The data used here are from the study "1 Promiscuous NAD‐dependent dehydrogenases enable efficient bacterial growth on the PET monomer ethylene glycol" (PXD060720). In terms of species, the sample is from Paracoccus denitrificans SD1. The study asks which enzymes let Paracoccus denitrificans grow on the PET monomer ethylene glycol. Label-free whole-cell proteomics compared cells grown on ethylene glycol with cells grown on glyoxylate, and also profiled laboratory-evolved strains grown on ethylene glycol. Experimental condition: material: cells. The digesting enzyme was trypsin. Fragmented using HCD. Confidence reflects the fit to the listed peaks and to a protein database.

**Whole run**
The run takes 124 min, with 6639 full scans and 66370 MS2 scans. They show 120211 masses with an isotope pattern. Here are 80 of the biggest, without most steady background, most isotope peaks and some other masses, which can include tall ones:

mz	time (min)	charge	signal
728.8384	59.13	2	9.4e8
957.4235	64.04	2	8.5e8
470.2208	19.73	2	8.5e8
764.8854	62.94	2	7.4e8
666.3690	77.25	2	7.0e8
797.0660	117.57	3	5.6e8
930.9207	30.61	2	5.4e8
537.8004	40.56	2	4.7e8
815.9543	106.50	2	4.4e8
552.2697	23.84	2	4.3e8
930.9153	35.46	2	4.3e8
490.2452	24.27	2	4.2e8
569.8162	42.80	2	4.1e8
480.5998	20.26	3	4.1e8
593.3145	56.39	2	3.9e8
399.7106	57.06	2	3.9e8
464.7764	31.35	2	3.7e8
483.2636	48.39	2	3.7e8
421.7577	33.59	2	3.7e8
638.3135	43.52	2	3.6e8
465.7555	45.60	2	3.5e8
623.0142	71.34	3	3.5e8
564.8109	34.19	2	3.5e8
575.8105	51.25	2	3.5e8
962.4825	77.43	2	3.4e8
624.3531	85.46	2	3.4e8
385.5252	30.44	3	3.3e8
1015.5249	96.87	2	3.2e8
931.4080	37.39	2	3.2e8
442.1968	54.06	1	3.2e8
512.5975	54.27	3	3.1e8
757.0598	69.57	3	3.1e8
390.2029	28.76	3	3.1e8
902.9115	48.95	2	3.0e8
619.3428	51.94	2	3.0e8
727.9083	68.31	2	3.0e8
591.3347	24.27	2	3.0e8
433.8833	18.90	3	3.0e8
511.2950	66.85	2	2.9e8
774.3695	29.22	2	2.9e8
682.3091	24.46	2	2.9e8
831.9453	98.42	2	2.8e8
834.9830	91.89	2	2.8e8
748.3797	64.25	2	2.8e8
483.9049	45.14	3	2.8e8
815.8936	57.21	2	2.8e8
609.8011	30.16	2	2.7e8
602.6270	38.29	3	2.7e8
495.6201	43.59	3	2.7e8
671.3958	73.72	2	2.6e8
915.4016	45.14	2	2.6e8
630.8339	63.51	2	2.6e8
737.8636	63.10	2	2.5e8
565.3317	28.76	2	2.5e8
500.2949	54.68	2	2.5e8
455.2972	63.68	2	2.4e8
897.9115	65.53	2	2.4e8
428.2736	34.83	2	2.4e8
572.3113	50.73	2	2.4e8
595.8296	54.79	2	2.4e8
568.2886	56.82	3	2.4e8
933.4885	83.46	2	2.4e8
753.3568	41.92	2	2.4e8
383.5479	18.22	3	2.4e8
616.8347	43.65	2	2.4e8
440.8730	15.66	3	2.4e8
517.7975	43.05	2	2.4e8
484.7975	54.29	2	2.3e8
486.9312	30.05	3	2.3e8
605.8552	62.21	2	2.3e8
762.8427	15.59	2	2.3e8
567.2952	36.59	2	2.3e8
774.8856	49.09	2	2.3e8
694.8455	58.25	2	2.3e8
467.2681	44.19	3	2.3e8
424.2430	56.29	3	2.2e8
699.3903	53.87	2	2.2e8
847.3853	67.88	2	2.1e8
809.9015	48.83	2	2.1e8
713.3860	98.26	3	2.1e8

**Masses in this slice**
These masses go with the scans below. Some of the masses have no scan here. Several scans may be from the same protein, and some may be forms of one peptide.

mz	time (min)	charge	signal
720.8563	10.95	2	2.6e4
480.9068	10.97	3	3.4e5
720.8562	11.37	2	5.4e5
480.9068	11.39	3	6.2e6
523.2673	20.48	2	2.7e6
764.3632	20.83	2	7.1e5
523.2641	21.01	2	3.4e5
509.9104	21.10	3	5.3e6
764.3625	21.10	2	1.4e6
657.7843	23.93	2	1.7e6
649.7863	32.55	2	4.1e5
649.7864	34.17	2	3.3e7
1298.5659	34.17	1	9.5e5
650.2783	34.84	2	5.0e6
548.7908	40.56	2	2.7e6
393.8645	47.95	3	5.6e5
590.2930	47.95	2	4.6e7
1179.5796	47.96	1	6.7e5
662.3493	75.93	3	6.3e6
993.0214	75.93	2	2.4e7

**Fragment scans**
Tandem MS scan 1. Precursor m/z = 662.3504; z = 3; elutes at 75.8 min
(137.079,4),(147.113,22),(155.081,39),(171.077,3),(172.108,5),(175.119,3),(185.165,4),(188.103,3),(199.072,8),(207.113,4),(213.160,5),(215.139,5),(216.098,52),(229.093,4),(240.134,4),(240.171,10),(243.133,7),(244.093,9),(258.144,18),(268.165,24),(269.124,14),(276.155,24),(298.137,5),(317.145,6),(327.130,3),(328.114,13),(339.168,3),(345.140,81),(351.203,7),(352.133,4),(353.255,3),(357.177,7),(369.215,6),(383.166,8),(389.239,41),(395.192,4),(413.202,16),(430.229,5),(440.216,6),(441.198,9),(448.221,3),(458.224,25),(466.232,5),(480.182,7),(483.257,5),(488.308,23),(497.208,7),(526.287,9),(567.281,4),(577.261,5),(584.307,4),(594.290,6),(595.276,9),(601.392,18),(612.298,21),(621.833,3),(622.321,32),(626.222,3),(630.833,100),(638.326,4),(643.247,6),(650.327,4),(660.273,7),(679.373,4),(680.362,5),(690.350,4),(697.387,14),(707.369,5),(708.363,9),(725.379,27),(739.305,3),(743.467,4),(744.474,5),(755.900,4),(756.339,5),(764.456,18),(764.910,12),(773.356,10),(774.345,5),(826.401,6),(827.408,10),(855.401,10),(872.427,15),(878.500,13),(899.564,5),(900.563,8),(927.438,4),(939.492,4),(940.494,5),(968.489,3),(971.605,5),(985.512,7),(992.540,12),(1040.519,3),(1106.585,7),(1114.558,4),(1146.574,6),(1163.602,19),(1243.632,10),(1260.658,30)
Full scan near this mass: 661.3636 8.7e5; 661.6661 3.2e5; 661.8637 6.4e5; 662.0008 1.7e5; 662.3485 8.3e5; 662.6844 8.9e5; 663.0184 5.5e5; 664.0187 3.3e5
What each peak is: y11++ = 630.833, b3 = 345.140, b2 = 216.098, y3 = 389.239, internal PG = 155.081, y11-NH3++ = 622.321, y11 = 1260.658, b7 = 725.379, b4 = 458.224, internal LPG = 268.165, y2 = 276.155, y4 = 488.308, y1 = 147.113, b6 = 612.298, y10 = 1163.602, y6 = 764.456, y2-H2O = 258.144, y5 = 601.392, a7 = 697.387, internal PGN = 269.124, y7 = 878.500, b3-NH3 = 328.114, y8 = 992.540, y11-NH3 = 1243.632, b4-NH3 = 441.198, b7-NH3 = 708.363, b6-NH3 = 595.276, internal NE = 244.093, b2-NH3 = 199.072, internal PGNN = 383.166, internal NEL = 357.177, y9 = 1106.585, internal EL = 243.133, internal PGNNNY = 660.273, internal PGNNN = 497.208, y10-NH3 = 1146.574, a3 = 317.145, b4-H2O = 440.216, b6-H2O = 594.290, internal LV = 213.160, b7-H2O = 707.369, internal EL-CO = 215.139, a4 = 430.229, a6 = 584.307, internal NN = 229.093, y14-NH3++ = 755.900, internal LV-CO = 185.165, internal NEL-H2O = 339.168, b3-H2O = 327.130, y11-H2O++ = 621.833, a2 = 188.103
Ranking:
1. TNELPGLPGNNNYLVLEK, confident, 99%
From: Glucose-methanol-choline oxidoreductase (Pden_4710, A1BB77)

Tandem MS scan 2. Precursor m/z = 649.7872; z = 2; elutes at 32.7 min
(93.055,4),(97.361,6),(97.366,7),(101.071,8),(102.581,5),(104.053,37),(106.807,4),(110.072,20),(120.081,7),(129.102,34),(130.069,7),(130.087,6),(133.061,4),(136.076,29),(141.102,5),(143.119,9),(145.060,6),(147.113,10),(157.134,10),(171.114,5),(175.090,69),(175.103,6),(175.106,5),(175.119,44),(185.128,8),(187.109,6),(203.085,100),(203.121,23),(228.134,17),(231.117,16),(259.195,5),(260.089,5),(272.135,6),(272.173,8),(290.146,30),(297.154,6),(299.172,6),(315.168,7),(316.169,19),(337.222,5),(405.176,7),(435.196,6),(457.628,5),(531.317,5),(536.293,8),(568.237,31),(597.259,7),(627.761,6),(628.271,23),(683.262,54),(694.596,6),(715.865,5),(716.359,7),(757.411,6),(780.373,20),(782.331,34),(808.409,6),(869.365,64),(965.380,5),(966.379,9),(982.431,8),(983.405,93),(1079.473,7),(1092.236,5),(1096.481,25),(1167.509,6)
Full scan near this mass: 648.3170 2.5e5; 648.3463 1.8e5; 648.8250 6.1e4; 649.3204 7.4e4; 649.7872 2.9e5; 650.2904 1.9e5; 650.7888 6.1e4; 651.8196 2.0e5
What each peak is: b2 = 203.085, y8 = 983.405, a2 = 175.090, y7 = 869.365, y5 = 683.262, y1 = 175.119, M immonium = 104.053, y6 = 782.331, y4 = 568.237, y2 = 290.146, Y immonium = 136.076, y9 = 1096.481, b3 = 316.169, internal IN = 228.134, internal AI-CO = 157.134, y8-NH3 = 966.379, internal AI = 185.128, y9-NH3 = 1079.473, internal INS = 315.168, y3 = 405.176, internal AIN = 299.172, internal SV = 187.109, y2-H2O = 272.135, internal INS-H2O = 297.154
Ranking:
1. MAINSVDYDDR, confident, 99%
From: Glucose-methanol-choline oxidoreductase (Pden_4710, A1BB77)

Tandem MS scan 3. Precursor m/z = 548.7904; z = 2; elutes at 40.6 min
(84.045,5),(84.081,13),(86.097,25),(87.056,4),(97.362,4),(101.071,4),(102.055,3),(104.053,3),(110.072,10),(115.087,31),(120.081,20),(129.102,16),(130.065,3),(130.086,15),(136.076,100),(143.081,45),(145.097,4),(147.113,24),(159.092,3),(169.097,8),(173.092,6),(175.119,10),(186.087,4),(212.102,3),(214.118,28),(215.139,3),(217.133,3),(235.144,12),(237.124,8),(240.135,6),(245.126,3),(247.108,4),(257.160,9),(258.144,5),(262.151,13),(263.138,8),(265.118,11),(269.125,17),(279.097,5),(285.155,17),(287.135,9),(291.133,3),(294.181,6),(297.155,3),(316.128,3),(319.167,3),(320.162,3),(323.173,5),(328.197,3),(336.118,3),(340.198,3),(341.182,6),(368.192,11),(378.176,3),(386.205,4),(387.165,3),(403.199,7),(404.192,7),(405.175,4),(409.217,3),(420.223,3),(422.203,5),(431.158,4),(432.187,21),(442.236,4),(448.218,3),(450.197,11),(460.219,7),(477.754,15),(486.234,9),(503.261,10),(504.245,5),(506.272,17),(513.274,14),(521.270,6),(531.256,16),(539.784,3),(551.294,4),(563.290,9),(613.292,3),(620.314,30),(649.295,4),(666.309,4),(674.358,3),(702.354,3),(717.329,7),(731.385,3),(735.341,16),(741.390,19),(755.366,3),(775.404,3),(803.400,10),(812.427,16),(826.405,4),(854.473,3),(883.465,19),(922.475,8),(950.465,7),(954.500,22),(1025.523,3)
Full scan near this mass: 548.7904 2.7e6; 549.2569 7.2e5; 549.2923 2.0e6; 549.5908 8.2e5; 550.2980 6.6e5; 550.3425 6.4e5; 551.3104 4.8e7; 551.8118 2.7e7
What each peak is: Y immonium = 136.076, b2 = 143.081, a2 = 115.087, y9 = 954.500, b5-H2O = 432.187, y9++ = 477.754, y10++ = 513.274, K-NH3 immonium = 84.081, b5 = 450.197, y1 = 175.119, b10 = 922.475, y4-NH3 = 403.199, a5 = 422.203, parent-H2O++ = 539.784, y10 = 1025.523, y4 = 420.223
Ranking:
1. AAGYSKVSTGR, unlikely, 25%
From: Glucose-methanol-choline oxidoreductase (Pden_4710, A1BB77), if the peptide is right

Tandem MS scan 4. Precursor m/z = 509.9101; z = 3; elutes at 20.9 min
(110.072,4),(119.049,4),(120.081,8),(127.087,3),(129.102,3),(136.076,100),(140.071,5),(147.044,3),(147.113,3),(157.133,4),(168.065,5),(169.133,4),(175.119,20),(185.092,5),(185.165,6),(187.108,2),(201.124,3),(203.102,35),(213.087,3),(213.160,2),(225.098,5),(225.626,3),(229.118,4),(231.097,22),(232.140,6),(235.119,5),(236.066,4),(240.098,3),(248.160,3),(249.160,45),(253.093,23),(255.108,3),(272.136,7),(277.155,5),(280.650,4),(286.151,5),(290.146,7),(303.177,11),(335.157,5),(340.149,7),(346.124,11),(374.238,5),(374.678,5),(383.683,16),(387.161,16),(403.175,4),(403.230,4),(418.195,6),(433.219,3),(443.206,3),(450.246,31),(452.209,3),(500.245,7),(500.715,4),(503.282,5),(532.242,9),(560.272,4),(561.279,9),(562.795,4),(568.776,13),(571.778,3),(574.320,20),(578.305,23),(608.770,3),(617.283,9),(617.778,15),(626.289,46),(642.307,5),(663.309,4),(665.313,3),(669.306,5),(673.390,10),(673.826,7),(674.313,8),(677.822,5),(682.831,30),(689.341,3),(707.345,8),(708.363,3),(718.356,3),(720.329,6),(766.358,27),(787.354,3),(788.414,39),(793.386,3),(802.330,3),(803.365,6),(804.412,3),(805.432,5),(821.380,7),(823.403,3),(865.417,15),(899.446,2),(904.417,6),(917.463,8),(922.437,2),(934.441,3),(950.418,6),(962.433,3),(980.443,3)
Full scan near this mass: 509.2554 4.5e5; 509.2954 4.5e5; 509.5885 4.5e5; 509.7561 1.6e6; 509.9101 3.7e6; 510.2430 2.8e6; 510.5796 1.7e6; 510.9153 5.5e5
What each peak is: Y immonium = 136.076, y10++ = 626.289, a2 = 249.160, internal TE-CO = 203.102, y3 = 450.246, y11++ = 682.831, y4 = 578.305, internal TE = 231.097, y1 = 175.119, internal DRD = 387.161, y7 = 865.417, y10-NH3++ = 617.778, y9++ = 568.776, y2 = 303.177, y10-H2O++ = 617.283, y4-NH3 = 561.279, y5 = 707.345, F immonium = 120.081, y11-NH3++ = 674.313, b7 = 821.380, y11-H2O++ = 673.826, internal IDRD = 500.245, internal DR = 272.136, b8 = 950.418, b6 = 720.329, b7-H2O = 803.365, b2 = 277.155, y2-NH3 = 286.151, b5 = 663.309, internal ID = 229.118, internal TE-H2O = 213.087, y8 = 980.443, a7 = 793.386, internal ID-CO = 201.124, y5-H2O = 689.341, y8-H2O = 962.433, y3++ = 225.626
Ranking:
1. YIDRDGTEQFQR, confident, 99%
From: Glucose-methanol-choline oxidoreductase (Pden_4710, A1BB77)

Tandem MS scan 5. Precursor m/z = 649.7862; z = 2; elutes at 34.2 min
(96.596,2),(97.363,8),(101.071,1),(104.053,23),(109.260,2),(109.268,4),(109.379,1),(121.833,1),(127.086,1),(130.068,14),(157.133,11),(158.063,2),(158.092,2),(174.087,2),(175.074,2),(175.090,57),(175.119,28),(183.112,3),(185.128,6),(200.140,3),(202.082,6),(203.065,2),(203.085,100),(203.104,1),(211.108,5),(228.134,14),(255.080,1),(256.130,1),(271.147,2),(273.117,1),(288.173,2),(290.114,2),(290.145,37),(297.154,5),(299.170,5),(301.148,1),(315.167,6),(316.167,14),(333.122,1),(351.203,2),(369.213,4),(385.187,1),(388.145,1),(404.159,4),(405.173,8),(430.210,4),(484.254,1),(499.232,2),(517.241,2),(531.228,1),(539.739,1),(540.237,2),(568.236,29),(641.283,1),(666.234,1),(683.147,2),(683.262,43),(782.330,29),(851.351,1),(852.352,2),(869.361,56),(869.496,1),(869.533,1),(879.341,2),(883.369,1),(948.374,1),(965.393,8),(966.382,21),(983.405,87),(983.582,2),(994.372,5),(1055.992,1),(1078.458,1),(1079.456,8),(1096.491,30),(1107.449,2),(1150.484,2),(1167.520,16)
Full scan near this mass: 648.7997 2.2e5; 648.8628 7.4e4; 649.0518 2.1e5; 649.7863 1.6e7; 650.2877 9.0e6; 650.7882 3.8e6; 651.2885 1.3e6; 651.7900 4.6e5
Same precursor as scan 2, but 2 min later. Shared peaks include that scan's y2, y3, y4, y5, y6, y7, y8 and y9.
What each peak is: b2 = 203.085, y8 = 983.405, a2 = 175.090, y7 = 869.361, y5 = 683.262, y2 = 290.145, y9 = 1096.491, y6 = 782.330, y4 = 568.236, y1 = 175.119, M immonium = 104.053, y8-NH3 = 966.382, y10 = 1167.520, b3 = 316.167, internal IN = 228.134, internal AI-CO = 157.133, y8-H2O = 965.393, y9-NH3 = 1079.456, y3 = 405.173, internal AI = 185.128, internal INS = 315.167, internal NS = 202.082, internal INS-H2O = 297.154, internal AIN = 299.170, b4 = 430.210, internal IN-CO = 200.140, b5 = 517.241, b5-H2O = 499.232, internal NS-CO = 174.087, y1-NH3 = 158.092, a3 = 288.173, y9-NH3++ = 540.237, y9-H2O++ = 539.739, y7-H2O = 851.351, y5-NH3 = 666.234, internal NSV = 301.148, y3-NH3 = 388.145, y2-NH3 = 273.117
Ranking:
1. MAINSVDYDDR, confident, 99%
From: Glucose-methanol-choline oxidoreductase (Pden_4710, A1BB77)

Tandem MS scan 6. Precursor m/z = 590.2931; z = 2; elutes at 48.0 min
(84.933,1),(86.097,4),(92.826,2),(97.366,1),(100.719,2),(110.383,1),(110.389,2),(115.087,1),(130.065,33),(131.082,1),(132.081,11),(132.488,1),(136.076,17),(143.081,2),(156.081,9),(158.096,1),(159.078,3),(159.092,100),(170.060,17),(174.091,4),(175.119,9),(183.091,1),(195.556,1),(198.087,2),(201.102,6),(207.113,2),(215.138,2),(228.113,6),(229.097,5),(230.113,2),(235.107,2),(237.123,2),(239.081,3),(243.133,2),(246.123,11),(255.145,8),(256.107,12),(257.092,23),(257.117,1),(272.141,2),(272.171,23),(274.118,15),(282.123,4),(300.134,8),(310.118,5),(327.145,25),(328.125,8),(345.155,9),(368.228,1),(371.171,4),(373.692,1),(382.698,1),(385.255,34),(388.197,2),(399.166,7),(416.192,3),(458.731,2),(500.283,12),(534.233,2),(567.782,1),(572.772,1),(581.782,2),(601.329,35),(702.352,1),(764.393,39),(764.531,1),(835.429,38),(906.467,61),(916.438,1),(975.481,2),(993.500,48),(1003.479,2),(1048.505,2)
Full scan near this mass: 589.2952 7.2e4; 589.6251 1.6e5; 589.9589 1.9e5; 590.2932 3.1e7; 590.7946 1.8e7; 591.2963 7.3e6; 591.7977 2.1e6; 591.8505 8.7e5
What each peak is: W immonium = 159.092, y8 = 906.467, y9 = 993.500, y6 = 764.393, y7 = 835.429, y5 = 601.329, y3 = 385.255, b3-H2O = 327.145, y2 = 272.171, Y immonium = 136.076, b2 = 274.118, y4 = 500.283, b2-H2O = 256.107, a2 = 246.123, b3 = 345.155, y1 = 175.119, y2-NH3 = 255.145, L/I immonium = 86.097, b4 = 416.192, internal SA = 159.078, internal AY = 235.107, internal SAA = 230.113, internal AA = 143.081, a4 = 388.197, y9-H2O = 975.481, parent-NH3++ = 581.782, internal AY-CO = 207.113, y6-H2O++ = 373.692, internal AA-CO = 115.087, y3-NH3 = 368.228, internal SA-CO = 131.082, y6++ = 382.698
Ranking:
1. WSAAYTDIPR, confident, 99%
From: Glucose-methanol-choline oxidoreductase (Pden_4710, A1BB77)

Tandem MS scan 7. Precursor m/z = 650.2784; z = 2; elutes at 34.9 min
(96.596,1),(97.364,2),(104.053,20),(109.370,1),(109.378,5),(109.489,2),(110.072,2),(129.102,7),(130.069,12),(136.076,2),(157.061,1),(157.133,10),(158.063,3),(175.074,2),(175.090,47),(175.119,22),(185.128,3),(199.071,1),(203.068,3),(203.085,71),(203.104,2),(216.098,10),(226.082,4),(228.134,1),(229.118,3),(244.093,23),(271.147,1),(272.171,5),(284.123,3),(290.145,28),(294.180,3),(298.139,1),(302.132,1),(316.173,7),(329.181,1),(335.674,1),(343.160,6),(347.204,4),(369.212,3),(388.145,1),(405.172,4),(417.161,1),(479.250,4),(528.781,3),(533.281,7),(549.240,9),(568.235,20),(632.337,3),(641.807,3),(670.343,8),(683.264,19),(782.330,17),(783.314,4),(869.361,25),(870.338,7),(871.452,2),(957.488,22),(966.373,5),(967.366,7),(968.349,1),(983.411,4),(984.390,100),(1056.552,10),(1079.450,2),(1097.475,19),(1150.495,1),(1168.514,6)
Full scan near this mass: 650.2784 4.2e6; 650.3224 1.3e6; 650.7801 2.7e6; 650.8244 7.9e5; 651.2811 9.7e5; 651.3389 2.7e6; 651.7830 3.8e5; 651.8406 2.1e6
Relative to scan 2, this peptide measures about 0.98 Da heavier. Shared peaks include scan 2's b2, y1, y2, y3, y4, y5, y6 and y7. Moved by the same mass: scan 2's y8 to 984.390, y9 to 1097.475.
What each peak is: y8 = 984.390, b2 = 203.085, a2 = 175.090, y2 = 290.145, y7 = 869.361, y1 = 175.119, M immonium = 104.053, y4 = 568.235, y5 = 683.264, y9 = 1097.475, y6 = 782.330, internal AI-CO = 157.133, y9++ = 549.240, y8-NH3 = 967.366, y10 = 1168.514, y8-H2O = 966.373, y3 = 405.172, internal AI = 185.128, internal N[Deamidated]S = 203.068, internal N[Deamidated]SV-H2O = 284.123, internal IN[Deamidated] = 229.118, Y immonium = 136.076, y3-NH3 = 388.145, y10-H2O = 1150.495, internal N[Deamidated]SV = 302.132, internal N[Deamidated]SVD = 417.161
Ranking:
1. MAIN[Deamidated]SVDYDDR, confident, 99%
From: Glucose-methanol-choline oxidoreductase (Pden_4710, A1BB77)

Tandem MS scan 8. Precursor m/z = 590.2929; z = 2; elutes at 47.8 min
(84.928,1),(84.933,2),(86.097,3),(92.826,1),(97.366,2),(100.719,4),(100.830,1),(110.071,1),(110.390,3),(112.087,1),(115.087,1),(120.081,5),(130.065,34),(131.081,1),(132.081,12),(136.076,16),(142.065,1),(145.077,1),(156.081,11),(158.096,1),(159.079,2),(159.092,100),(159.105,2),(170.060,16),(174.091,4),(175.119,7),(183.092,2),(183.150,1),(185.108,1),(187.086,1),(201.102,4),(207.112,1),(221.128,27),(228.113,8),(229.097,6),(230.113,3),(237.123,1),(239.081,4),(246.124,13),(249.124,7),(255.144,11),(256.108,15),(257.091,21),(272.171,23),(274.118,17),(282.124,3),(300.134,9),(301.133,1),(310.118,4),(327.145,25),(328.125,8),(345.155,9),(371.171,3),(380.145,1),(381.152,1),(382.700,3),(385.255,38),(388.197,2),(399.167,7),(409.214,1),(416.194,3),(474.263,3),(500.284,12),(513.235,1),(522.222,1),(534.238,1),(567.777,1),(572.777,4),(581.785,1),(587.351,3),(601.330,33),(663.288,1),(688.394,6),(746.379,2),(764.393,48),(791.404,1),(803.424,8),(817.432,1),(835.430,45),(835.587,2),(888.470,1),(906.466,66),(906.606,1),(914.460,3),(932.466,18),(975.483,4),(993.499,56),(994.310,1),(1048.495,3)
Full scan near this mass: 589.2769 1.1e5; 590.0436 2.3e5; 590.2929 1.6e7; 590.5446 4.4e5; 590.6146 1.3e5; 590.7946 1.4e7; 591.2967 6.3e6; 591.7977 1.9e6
Same precursor as scan 6 and at about the same time. Recurring here: scan 6's y3, y4, y5, y6, y6++, y7, y8 and y9.
What each peak is: W immonium = 159.092, y8 = 906.466, y9 = 993.499, y6 = 764.393, y7 = 835.430, y3 = 385.255, y5 = 601.330, b3-H2O = 327.145, y2 = 272.171, b2 = 274.118, Y immonium = 136.076, b2-H2O = 256.108, a2 = 246.124, y4 = 500.284, y2-NH3 = 255.144, b3 = 345.155, y1 = 175.119, y9-H2O = 975.483, L/I immonium = 86.097, b4 = 416.194, internal SAA = 230.113, y6++ = 382.700, a4 = 388.197, y6-H2O = 746.379, y7-H2O++ = 409.214, internal YTD = 380.145, R-NH3 immonium = 112.087, parent-NH3++ = 581.785
Ranking:
1. WSAAYTDIPR, confident, 99%
From: Glucose-methanol-choline oxidoreductase (Pden_4710, A1BB77)
Probable second peptide in the scan: TFEDTIEAVR [z=2] - b2 = 249.124, y4 = 474.263, y5 = 587.351, y6 = 688.394, y7 = 803.424, y8 = 932.466

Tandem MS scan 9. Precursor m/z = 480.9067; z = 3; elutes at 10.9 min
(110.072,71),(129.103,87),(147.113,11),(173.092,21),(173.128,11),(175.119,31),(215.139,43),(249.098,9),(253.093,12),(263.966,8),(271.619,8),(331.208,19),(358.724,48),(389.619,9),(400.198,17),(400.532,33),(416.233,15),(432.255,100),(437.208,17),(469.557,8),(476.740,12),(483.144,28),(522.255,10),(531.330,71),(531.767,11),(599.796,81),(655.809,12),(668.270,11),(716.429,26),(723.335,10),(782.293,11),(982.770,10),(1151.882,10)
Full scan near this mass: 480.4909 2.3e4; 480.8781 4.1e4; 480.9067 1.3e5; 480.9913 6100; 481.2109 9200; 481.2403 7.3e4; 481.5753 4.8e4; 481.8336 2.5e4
What each peak is: y4 = 432.255, y11++ = 599.796, y5 = 531.330, H immonium = 110.072, y7++ = 358.724, a2 = 215.139, y1 = 175.119, internal HDDD = 483.144, y7 = 716.429, y3 = 331.208, y11+++ = 400.198, y8++ = 416.233, y12-NH3++ = 655.809, internal HD = 253.093, b7 = 782.293, y10-H2O++ = 522.255
Ranking:
1. IEHDDDGKVTGVR, confident, 99%
From: Glucose-methanol-choline oxidoreductase (Pden_4710, A1BB77)

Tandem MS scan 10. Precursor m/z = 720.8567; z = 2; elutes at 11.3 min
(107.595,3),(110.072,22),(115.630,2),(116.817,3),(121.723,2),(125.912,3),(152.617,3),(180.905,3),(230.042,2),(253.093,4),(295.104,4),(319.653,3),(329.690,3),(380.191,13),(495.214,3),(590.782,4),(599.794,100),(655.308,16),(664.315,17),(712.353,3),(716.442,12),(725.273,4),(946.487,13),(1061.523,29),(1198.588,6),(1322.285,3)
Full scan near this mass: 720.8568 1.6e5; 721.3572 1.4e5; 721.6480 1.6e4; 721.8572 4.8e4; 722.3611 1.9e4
What each peak is: y11++ = 599.794, y10 = 1061.523, H immonium = 110.072, y12++ = 664.315, y12-H2O++ = 655.308, y9 = 946.487, b3 = 380.191, y7 = 716.442, y11 = 1198.588, b6 = 725.273, internal HD = 253.093
Ranking:
1. IEHDDDGKVTGVR, probable, 90%
From: Glucose-methanol-choline oxidoreductase (Pden_4710, A1BB77)

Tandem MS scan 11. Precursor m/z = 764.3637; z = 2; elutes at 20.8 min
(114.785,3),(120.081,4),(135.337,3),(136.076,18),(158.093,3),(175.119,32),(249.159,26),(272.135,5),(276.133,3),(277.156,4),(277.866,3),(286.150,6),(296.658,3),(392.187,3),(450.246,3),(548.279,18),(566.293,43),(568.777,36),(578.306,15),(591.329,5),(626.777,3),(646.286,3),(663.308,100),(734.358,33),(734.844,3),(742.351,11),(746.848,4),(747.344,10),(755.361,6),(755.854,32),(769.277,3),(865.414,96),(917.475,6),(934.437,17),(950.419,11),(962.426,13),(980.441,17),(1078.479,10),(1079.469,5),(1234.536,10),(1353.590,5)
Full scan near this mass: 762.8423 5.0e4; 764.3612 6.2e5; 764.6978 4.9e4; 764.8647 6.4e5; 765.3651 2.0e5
Same neutral mass as scan 4, at another charge and at about the same time. The peaks in common include that scan's b5, b8, y1, y3, y4, y7, y8 and y9++.
What each peak is: b5 = 663.308, y7 = 865.414, y9++ = 568.777, parent-NH3++ = 755.854, y1 = 175.119, a2 = 249.159, b4 = 548.279, Y immonium = 136.076, y8 = 980.441, y4 = 578.306, y8-H2O = 962.426, b8 = 950.419, y10-NH3 = 1234.536, b9 = 1078.479, parent-H2O++ = 755.361, y2-NH3 = 286.150, b11 = 1353.590, internal DR = 272.135, F immonium = 120.081, b2 = 277.156, b5-NH3 = 646.286, b3 = 392.187, y3 = 450.246, y1-NH3 = 158.093, internal QF = 276.133
Ranking:
1. YIDRDGTEQFQR, confident, 99%
From: Glucose-methanol-choline oxidoreductase (Pden_4710, A1BB77)

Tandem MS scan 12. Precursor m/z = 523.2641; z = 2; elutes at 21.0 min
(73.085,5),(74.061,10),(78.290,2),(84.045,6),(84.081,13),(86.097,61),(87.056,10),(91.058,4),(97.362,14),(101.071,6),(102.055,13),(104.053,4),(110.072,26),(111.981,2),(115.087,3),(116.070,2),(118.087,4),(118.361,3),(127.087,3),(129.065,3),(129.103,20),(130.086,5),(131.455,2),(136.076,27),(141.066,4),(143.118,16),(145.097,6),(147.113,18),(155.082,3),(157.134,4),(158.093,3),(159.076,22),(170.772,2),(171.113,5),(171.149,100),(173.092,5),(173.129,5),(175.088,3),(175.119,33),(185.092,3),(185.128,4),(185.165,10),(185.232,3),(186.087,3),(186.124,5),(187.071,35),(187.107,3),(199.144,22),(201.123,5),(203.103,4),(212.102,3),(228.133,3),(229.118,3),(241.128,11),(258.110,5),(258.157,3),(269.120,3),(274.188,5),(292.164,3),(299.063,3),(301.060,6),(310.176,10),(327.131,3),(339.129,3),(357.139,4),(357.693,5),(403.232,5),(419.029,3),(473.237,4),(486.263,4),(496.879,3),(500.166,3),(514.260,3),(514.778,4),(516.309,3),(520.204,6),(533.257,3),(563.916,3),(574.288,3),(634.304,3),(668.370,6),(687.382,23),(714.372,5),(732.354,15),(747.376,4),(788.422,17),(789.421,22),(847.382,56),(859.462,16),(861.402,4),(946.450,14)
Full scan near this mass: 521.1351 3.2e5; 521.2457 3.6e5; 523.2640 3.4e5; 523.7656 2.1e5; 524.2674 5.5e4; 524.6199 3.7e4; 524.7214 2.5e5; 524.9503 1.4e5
What each peak is: L/I immonium = 86.097, b2 = 187.071, y1 = 175.119, y6 = 687.382, a2 = 159.076, y7 = 788.422, y8 = 859.462, E immonium = 102.055, N immonium = 87.056, T immonium = 74.061, E-H2O immonium = 84.045, b3 = 258.110, y2 = 274.188, y3 = 403.232, y1-NH3 = 158.093, y4 = 516.309, parent-H2O++ = 514.260
Ranking:
1. GEATGNLEVR, probable, 90%
From: Glucose-methanol-choline oxidoreductase (Pden_4710, A1BB77)

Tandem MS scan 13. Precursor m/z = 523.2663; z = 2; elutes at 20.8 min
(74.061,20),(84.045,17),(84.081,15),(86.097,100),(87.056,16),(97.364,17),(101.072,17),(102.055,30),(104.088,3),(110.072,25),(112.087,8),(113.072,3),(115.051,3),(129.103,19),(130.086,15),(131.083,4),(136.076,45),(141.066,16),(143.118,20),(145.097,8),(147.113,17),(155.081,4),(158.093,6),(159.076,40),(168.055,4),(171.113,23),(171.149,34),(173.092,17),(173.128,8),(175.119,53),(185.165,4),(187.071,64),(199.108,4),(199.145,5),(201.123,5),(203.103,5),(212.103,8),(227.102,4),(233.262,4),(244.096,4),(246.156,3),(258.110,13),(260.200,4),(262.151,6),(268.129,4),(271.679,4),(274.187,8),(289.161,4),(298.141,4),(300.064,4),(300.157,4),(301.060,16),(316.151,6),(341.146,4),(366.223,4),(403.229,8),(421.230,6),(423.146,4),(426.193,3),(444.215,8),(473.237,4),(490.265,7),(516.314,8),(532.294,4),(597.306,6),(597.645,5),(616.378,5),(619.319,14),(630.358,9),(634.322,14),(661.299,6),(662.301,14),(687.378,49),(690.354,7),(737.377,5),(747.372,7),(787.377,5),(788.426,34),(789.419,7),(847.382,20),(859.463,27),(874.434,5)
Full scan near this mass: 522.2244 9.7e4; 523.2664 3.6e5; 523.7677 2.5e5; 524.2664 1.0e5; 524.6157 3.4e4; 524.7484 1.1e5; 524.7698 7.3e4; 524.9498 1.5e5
Same precursor as scan 12 and at about the same time. Recurring here: that scan's b3, y1, y2, y3, y4, y6, y7 and y8.
What each peak is: L/I immonium = 86.097, b2 = 187.071, y1 = 175.119, y6 = 687.378, a2 = 159.076, y7 = 788.426, E immonium = 102.055, y8 = 859.463, T immonium = 74.061, E-H2O immonium = 84.045, N immonium = 87.056, b3 = 258.110, y5 = 630.358, y4 = 516.314, y3 = 403.229, y2 = 274.187, R-NH3 immonium = 112.087, y8-H2O++ = 421.230, y1-NH3 = 158.093, b4-H2O = 341.146
Ranking:
1. GEATGNLEVR, confident, 99%
From: Glucose-methanol-choline oxidoreductase (Pden_4710, A1BB77)

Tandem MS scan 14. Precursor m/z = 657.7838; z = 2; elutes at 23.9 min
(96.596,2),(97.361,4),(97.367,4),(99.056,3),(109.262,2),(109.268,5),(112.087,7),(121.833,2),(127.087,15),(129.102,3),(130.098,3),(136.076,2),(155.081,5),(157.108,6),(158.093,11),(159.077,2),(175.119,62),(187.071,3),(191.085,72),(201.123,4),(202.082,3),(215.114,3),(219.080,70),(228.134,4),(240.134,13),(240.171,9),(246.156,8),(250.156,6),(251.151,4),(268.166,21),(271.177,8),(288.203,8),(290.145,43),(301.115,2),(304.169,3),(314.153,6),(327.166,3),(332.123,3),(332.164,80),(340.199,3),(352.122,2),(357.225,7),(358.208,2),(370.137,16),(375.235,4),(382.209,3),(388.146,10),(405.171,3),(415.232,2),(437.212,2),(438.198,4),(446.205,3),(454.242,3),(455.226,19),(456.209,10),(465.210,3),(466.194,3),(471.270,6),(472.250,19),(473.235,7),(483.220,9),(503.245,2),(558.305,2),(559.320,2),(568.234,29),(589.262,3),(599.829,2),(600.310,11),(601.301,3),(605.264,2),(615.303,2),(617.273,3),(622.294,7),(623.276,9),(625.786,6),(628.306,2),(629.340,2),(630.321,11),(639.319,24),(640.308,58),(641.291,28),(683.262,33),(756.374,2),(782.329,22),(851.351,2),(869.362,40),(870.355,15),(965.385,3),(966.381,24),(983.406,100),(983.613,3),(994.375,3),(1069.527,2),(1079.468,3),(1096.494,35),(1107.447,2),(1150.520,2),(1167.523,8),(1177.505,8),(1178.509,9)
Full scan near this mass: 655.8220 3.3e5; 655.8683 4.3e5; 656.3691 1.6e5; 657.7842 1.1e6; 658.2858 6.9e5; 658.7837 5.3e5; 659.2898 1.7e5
Against scan 2, the neutral mass is about 15.99 Da heavier. The peaks in common include scan 2's y2, y3, y4, y5, y6, y7, y8 and y9. Shifted by that mass: scan 2's b2 to 219.080, b3 to 332.164.
What each peak is: y8 = 983.406, b3 = 332.164, a2 = 191.085, b2 = 219.080, y1 = 175.119, y2 = 290.145, y7 = 869.362, y9 = 1096.494, y5 = 683.262, y4 = 568.234, y8-NH3 = 966.381, y6 = 782.329, b3-CH4SO = 268.166, y1-NH3 = 158.093, y3-NH3 = 388.146, y10 = 1167.523, R-NH3 immonium = 112.087, b3-H2O = 314.153, parent-CH4SO++ = 625.786, y1-H2O = 157.108, b2-CH4SO = 155.081, internal IN = 228.134, a3 = 304.169, internal NS = 202.082, y3 = 405.171, b4 = 446.205, y8-H2O = 965.385, y9-NH3 = 1079.468, b4-CH4SO = 382.209, y7-H2O = 851.351, Y immonium = 136.076
Ranking:
1. M[Oxidation]AINSVDYDDR, confident, 99%
From: Glucose-methanol-choline oxidoreductase (Pden_4710, A1BB77)

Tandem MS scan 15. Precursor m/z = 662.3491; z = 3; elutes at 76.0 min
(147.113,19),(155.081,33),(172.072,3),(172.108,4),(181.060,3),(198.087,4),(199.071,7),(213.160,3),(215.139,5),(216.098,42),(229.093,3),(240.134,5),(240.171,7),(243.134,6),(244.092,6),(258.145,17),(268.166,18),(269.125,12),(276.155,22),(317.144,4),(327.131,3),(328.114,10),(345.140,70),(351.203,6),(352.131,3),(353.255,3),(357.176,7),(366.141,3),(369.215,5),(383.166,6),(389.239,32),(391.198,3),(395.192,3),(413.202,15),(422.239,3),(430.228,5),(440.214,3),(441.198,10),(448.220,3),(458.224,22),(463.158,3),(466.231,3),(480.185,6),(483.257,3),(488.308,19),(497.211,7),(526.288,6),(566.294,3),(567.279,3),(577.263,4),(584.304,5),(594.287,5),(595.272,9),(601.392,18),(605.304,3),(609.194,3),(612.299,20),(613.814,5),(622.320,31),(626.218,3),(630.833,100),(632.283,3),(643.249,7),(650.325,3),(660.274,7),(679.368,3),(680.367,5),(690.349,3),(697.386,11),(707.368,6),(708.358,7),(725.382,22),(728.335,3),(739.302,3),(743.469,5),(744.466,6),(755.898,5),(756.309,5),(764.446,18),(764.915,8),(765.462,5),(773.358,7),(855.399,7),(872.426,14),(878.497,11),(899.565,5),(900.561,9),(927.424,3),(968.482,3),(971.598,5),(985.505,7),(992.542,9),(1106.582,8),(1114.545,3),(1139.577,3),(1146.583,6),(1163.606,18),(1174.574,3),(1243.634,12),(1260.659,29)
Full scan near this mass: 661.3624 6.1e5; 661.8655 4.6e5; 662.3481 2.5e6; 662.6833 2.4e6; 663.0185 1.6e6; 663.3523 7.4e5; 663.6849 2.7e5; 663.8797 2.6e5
Same precursor as scan 1 and at about the same time. Recurring here: scan 1's y4, y5, y7, y8, y9, y10, y11 and y11++.
What each peak is: y11++ = 630.833, b3 = 345.140, b2 = 216.098, internal PG = 155.081, y3 = 389.239, y11-NH3++ = 622.320, y11 = 1260.659, b7 = 725.382, b4 = 458.224, y2 = 276.155, b6 = 612.299, y1 = 147.113, y4 = 488.308, internal LPG = 268.166, y10 = 1163.606, y5 = 601.392, y2-H2O = 258.145, y11-NH3 = 1243.634, internal PGN = 269.125, y7 = 878.497, a7 = 697.386, b3-NH3 = 328.114, b4-NH3 = 441.198, b6-NH3 = 595.272, y8 = 992.542, y9 = 1106.582, b7-NH3 = 708.358, b2-NH3 = 199.071, internal PGNNNY = 660.274, internal NEL = 357.176, internal PGNNN = 497.211, y10-NH3 = 1146.583, internal PGNN = 383.166, internal EL = 243.134, internal NE = 244.092, b7-H2O = 707.368, b6-H2O = 594.287, internal EL-CO = 215.139, y14-NH3++ = 755.898, a4 = 430.228, a6 = 584.304, a3 = 317.144, b2-H2O = 198.087, internal LV = 213.160, internal NN = 229.093, b3-H2O = 327.131, b4-H2O = 440.214, internal GN = 172.072, internal PGLPG = 422.239, internal NYL = 391.198
Ranking:
1. TNELPGLPGNNNYLVLEK, confident, 99%
From: Glucose-methanol-choline oxidoreductase (Pden_4710, A1BB77)

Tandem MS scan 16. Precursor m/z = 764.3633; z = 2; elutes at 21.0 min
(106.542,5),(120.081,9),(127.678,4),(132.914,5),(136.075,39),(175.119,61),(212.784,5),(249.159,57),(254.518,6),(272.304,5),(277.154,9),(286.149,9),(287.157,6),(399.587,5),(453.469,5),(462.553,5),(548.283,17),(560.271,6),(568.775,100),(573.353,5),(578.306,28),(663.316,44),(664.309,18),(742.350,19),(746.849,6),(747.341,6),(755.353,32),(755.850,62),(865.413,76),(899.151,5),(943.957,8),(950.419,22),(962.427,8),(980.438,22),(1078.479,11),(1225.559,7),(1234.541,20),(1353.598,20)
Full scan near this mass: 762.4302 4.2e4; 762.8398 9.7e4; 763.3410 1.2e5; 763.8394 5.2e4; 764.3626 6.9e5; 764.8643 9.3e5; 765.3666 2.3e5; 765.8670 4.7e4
Same precursor as scan 11 and at about the same time. Recurring here: that scan's b8, b9, b11, y1, y4, y7, y8 and y9++.
What each peak is: y9++ = 568.775, y7 = 865.413, parent-NH3++ = 755.850, y1 = 175.119, a2 = 249.159, b5 = 663.316, Y immonium = 136.075, parent-H2O++ = 755.353, y4 = 578.306, b8 = 950.419, y8 = 980.438, b11 = 1353.598, y10-NH3 = 1234.541, b4 = 548.283, b9 = 1078.479, y2-NH3 = 286.149, b2 = 277.154, F immonium = 120.081, y8-H2O = 962.427, b10 = 1225.559, y9-NH3++ = 560.271
Ranking:
1. YIDRDGTEQFQR, confident, 99%
From: Glucose-methanol-choline oxidoreductase (Pden_4710, A1BB77)

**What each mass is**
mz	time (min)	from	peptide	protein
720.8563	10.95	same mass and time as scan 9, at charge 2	IEHDDDGKVTGVR	Glucose-methanol-choline oxidoreductase (A1BB77)
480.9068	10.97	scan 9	IEHDDDGKVTGVR	Glucose-methanol-choline oxidoreductase (A1BB77)
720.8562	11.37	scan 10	IEHDDDGKVTGVR	Glucose-methanol-choline oxidoreductase (A1BB77)
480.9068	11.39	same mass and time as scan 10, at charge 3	IEHDDDGKVTGVR	Glucose-methanol-choline oxidoreductase (A1BB77)
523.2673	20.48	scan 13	GEATGNLEVR	Glucose-methanol-choline oxidoreductase (A1BB77)
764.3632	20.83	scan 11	YIDRDGTEQFQR	Glucose-methanol-choline oxidoreductase (A1BB77)
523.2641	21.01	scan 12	GEATGNLEVR	Glucose-methanol-choline oxidoreductase (A1BB77)
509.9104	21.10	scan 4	YIDRDGTEQFQR	Glucose-methanol-choline oxidoreductase (A1BB77)
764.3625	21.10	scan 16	YIDRDGTEQFQR	Glucose-methanol-choline oxidoreductase (A1BB77)
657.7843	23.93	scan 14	M[Oxidation]AINSVDYDDR	Glucose-methanol-choline oxidoreductase (A1BB77)
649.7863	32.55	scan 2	MAINSVDYDDR	Glucose-methanol-choline oxidoreductase (A1BB77)
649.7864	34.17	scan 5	MAINSVDYDDR	Glucose-methanol-choline oxidoreductase (A1BB77)
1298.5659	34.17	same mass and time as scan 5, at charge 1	MAINSVDYDDR	Glucose-methanol-choline oxidoreductase (A1BB77)
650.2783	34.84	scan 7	MAIN[Deamidated]SVDYDDR	Glucose-methanol-choline oxidoreductase (A1BB77)
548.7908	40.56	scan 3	AAGYSKVSTGR (only a guess)	Glucose-methanol-choline oxidoreductase (A1BB77), if the peptide is right
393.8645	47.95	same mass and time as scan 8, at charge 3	WSAAYTDIPR	Glucose-methanol-choline oxidoreductase (A1BB77)
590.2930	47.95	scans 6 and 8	WSAAYTDIPR	Glucose-methanol-choline oxidoreductase (A1BB77)
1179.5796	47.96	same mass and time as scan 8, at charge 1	WSAAYTDIPR	Glucose-methanol-choline oxidoreductase (A1BB77)
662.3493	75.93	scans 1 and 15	TNELPGLPGNNNYLVLEK	Glucose-methanol-choline oxidoreductase (A1BB77)
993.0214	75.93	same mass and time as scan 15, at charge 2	TNELPGLPGNNNYLVLEK	Glucose-methanol-choline oxidoreductase (A1BB77)

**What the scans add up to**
- Scans 1, 2, 4, 5, 6, 7, 8, 9, 10, 11, 12, 13, 14, 15 and 16: 6 peptides of Glucose-methanol-choline oxidoreductase (Pden_4710, A1BB77). These scans cover residues 152-169, 184-194, 213-232 and 240-264 of its 526 residues. Scan 3 may belong here too.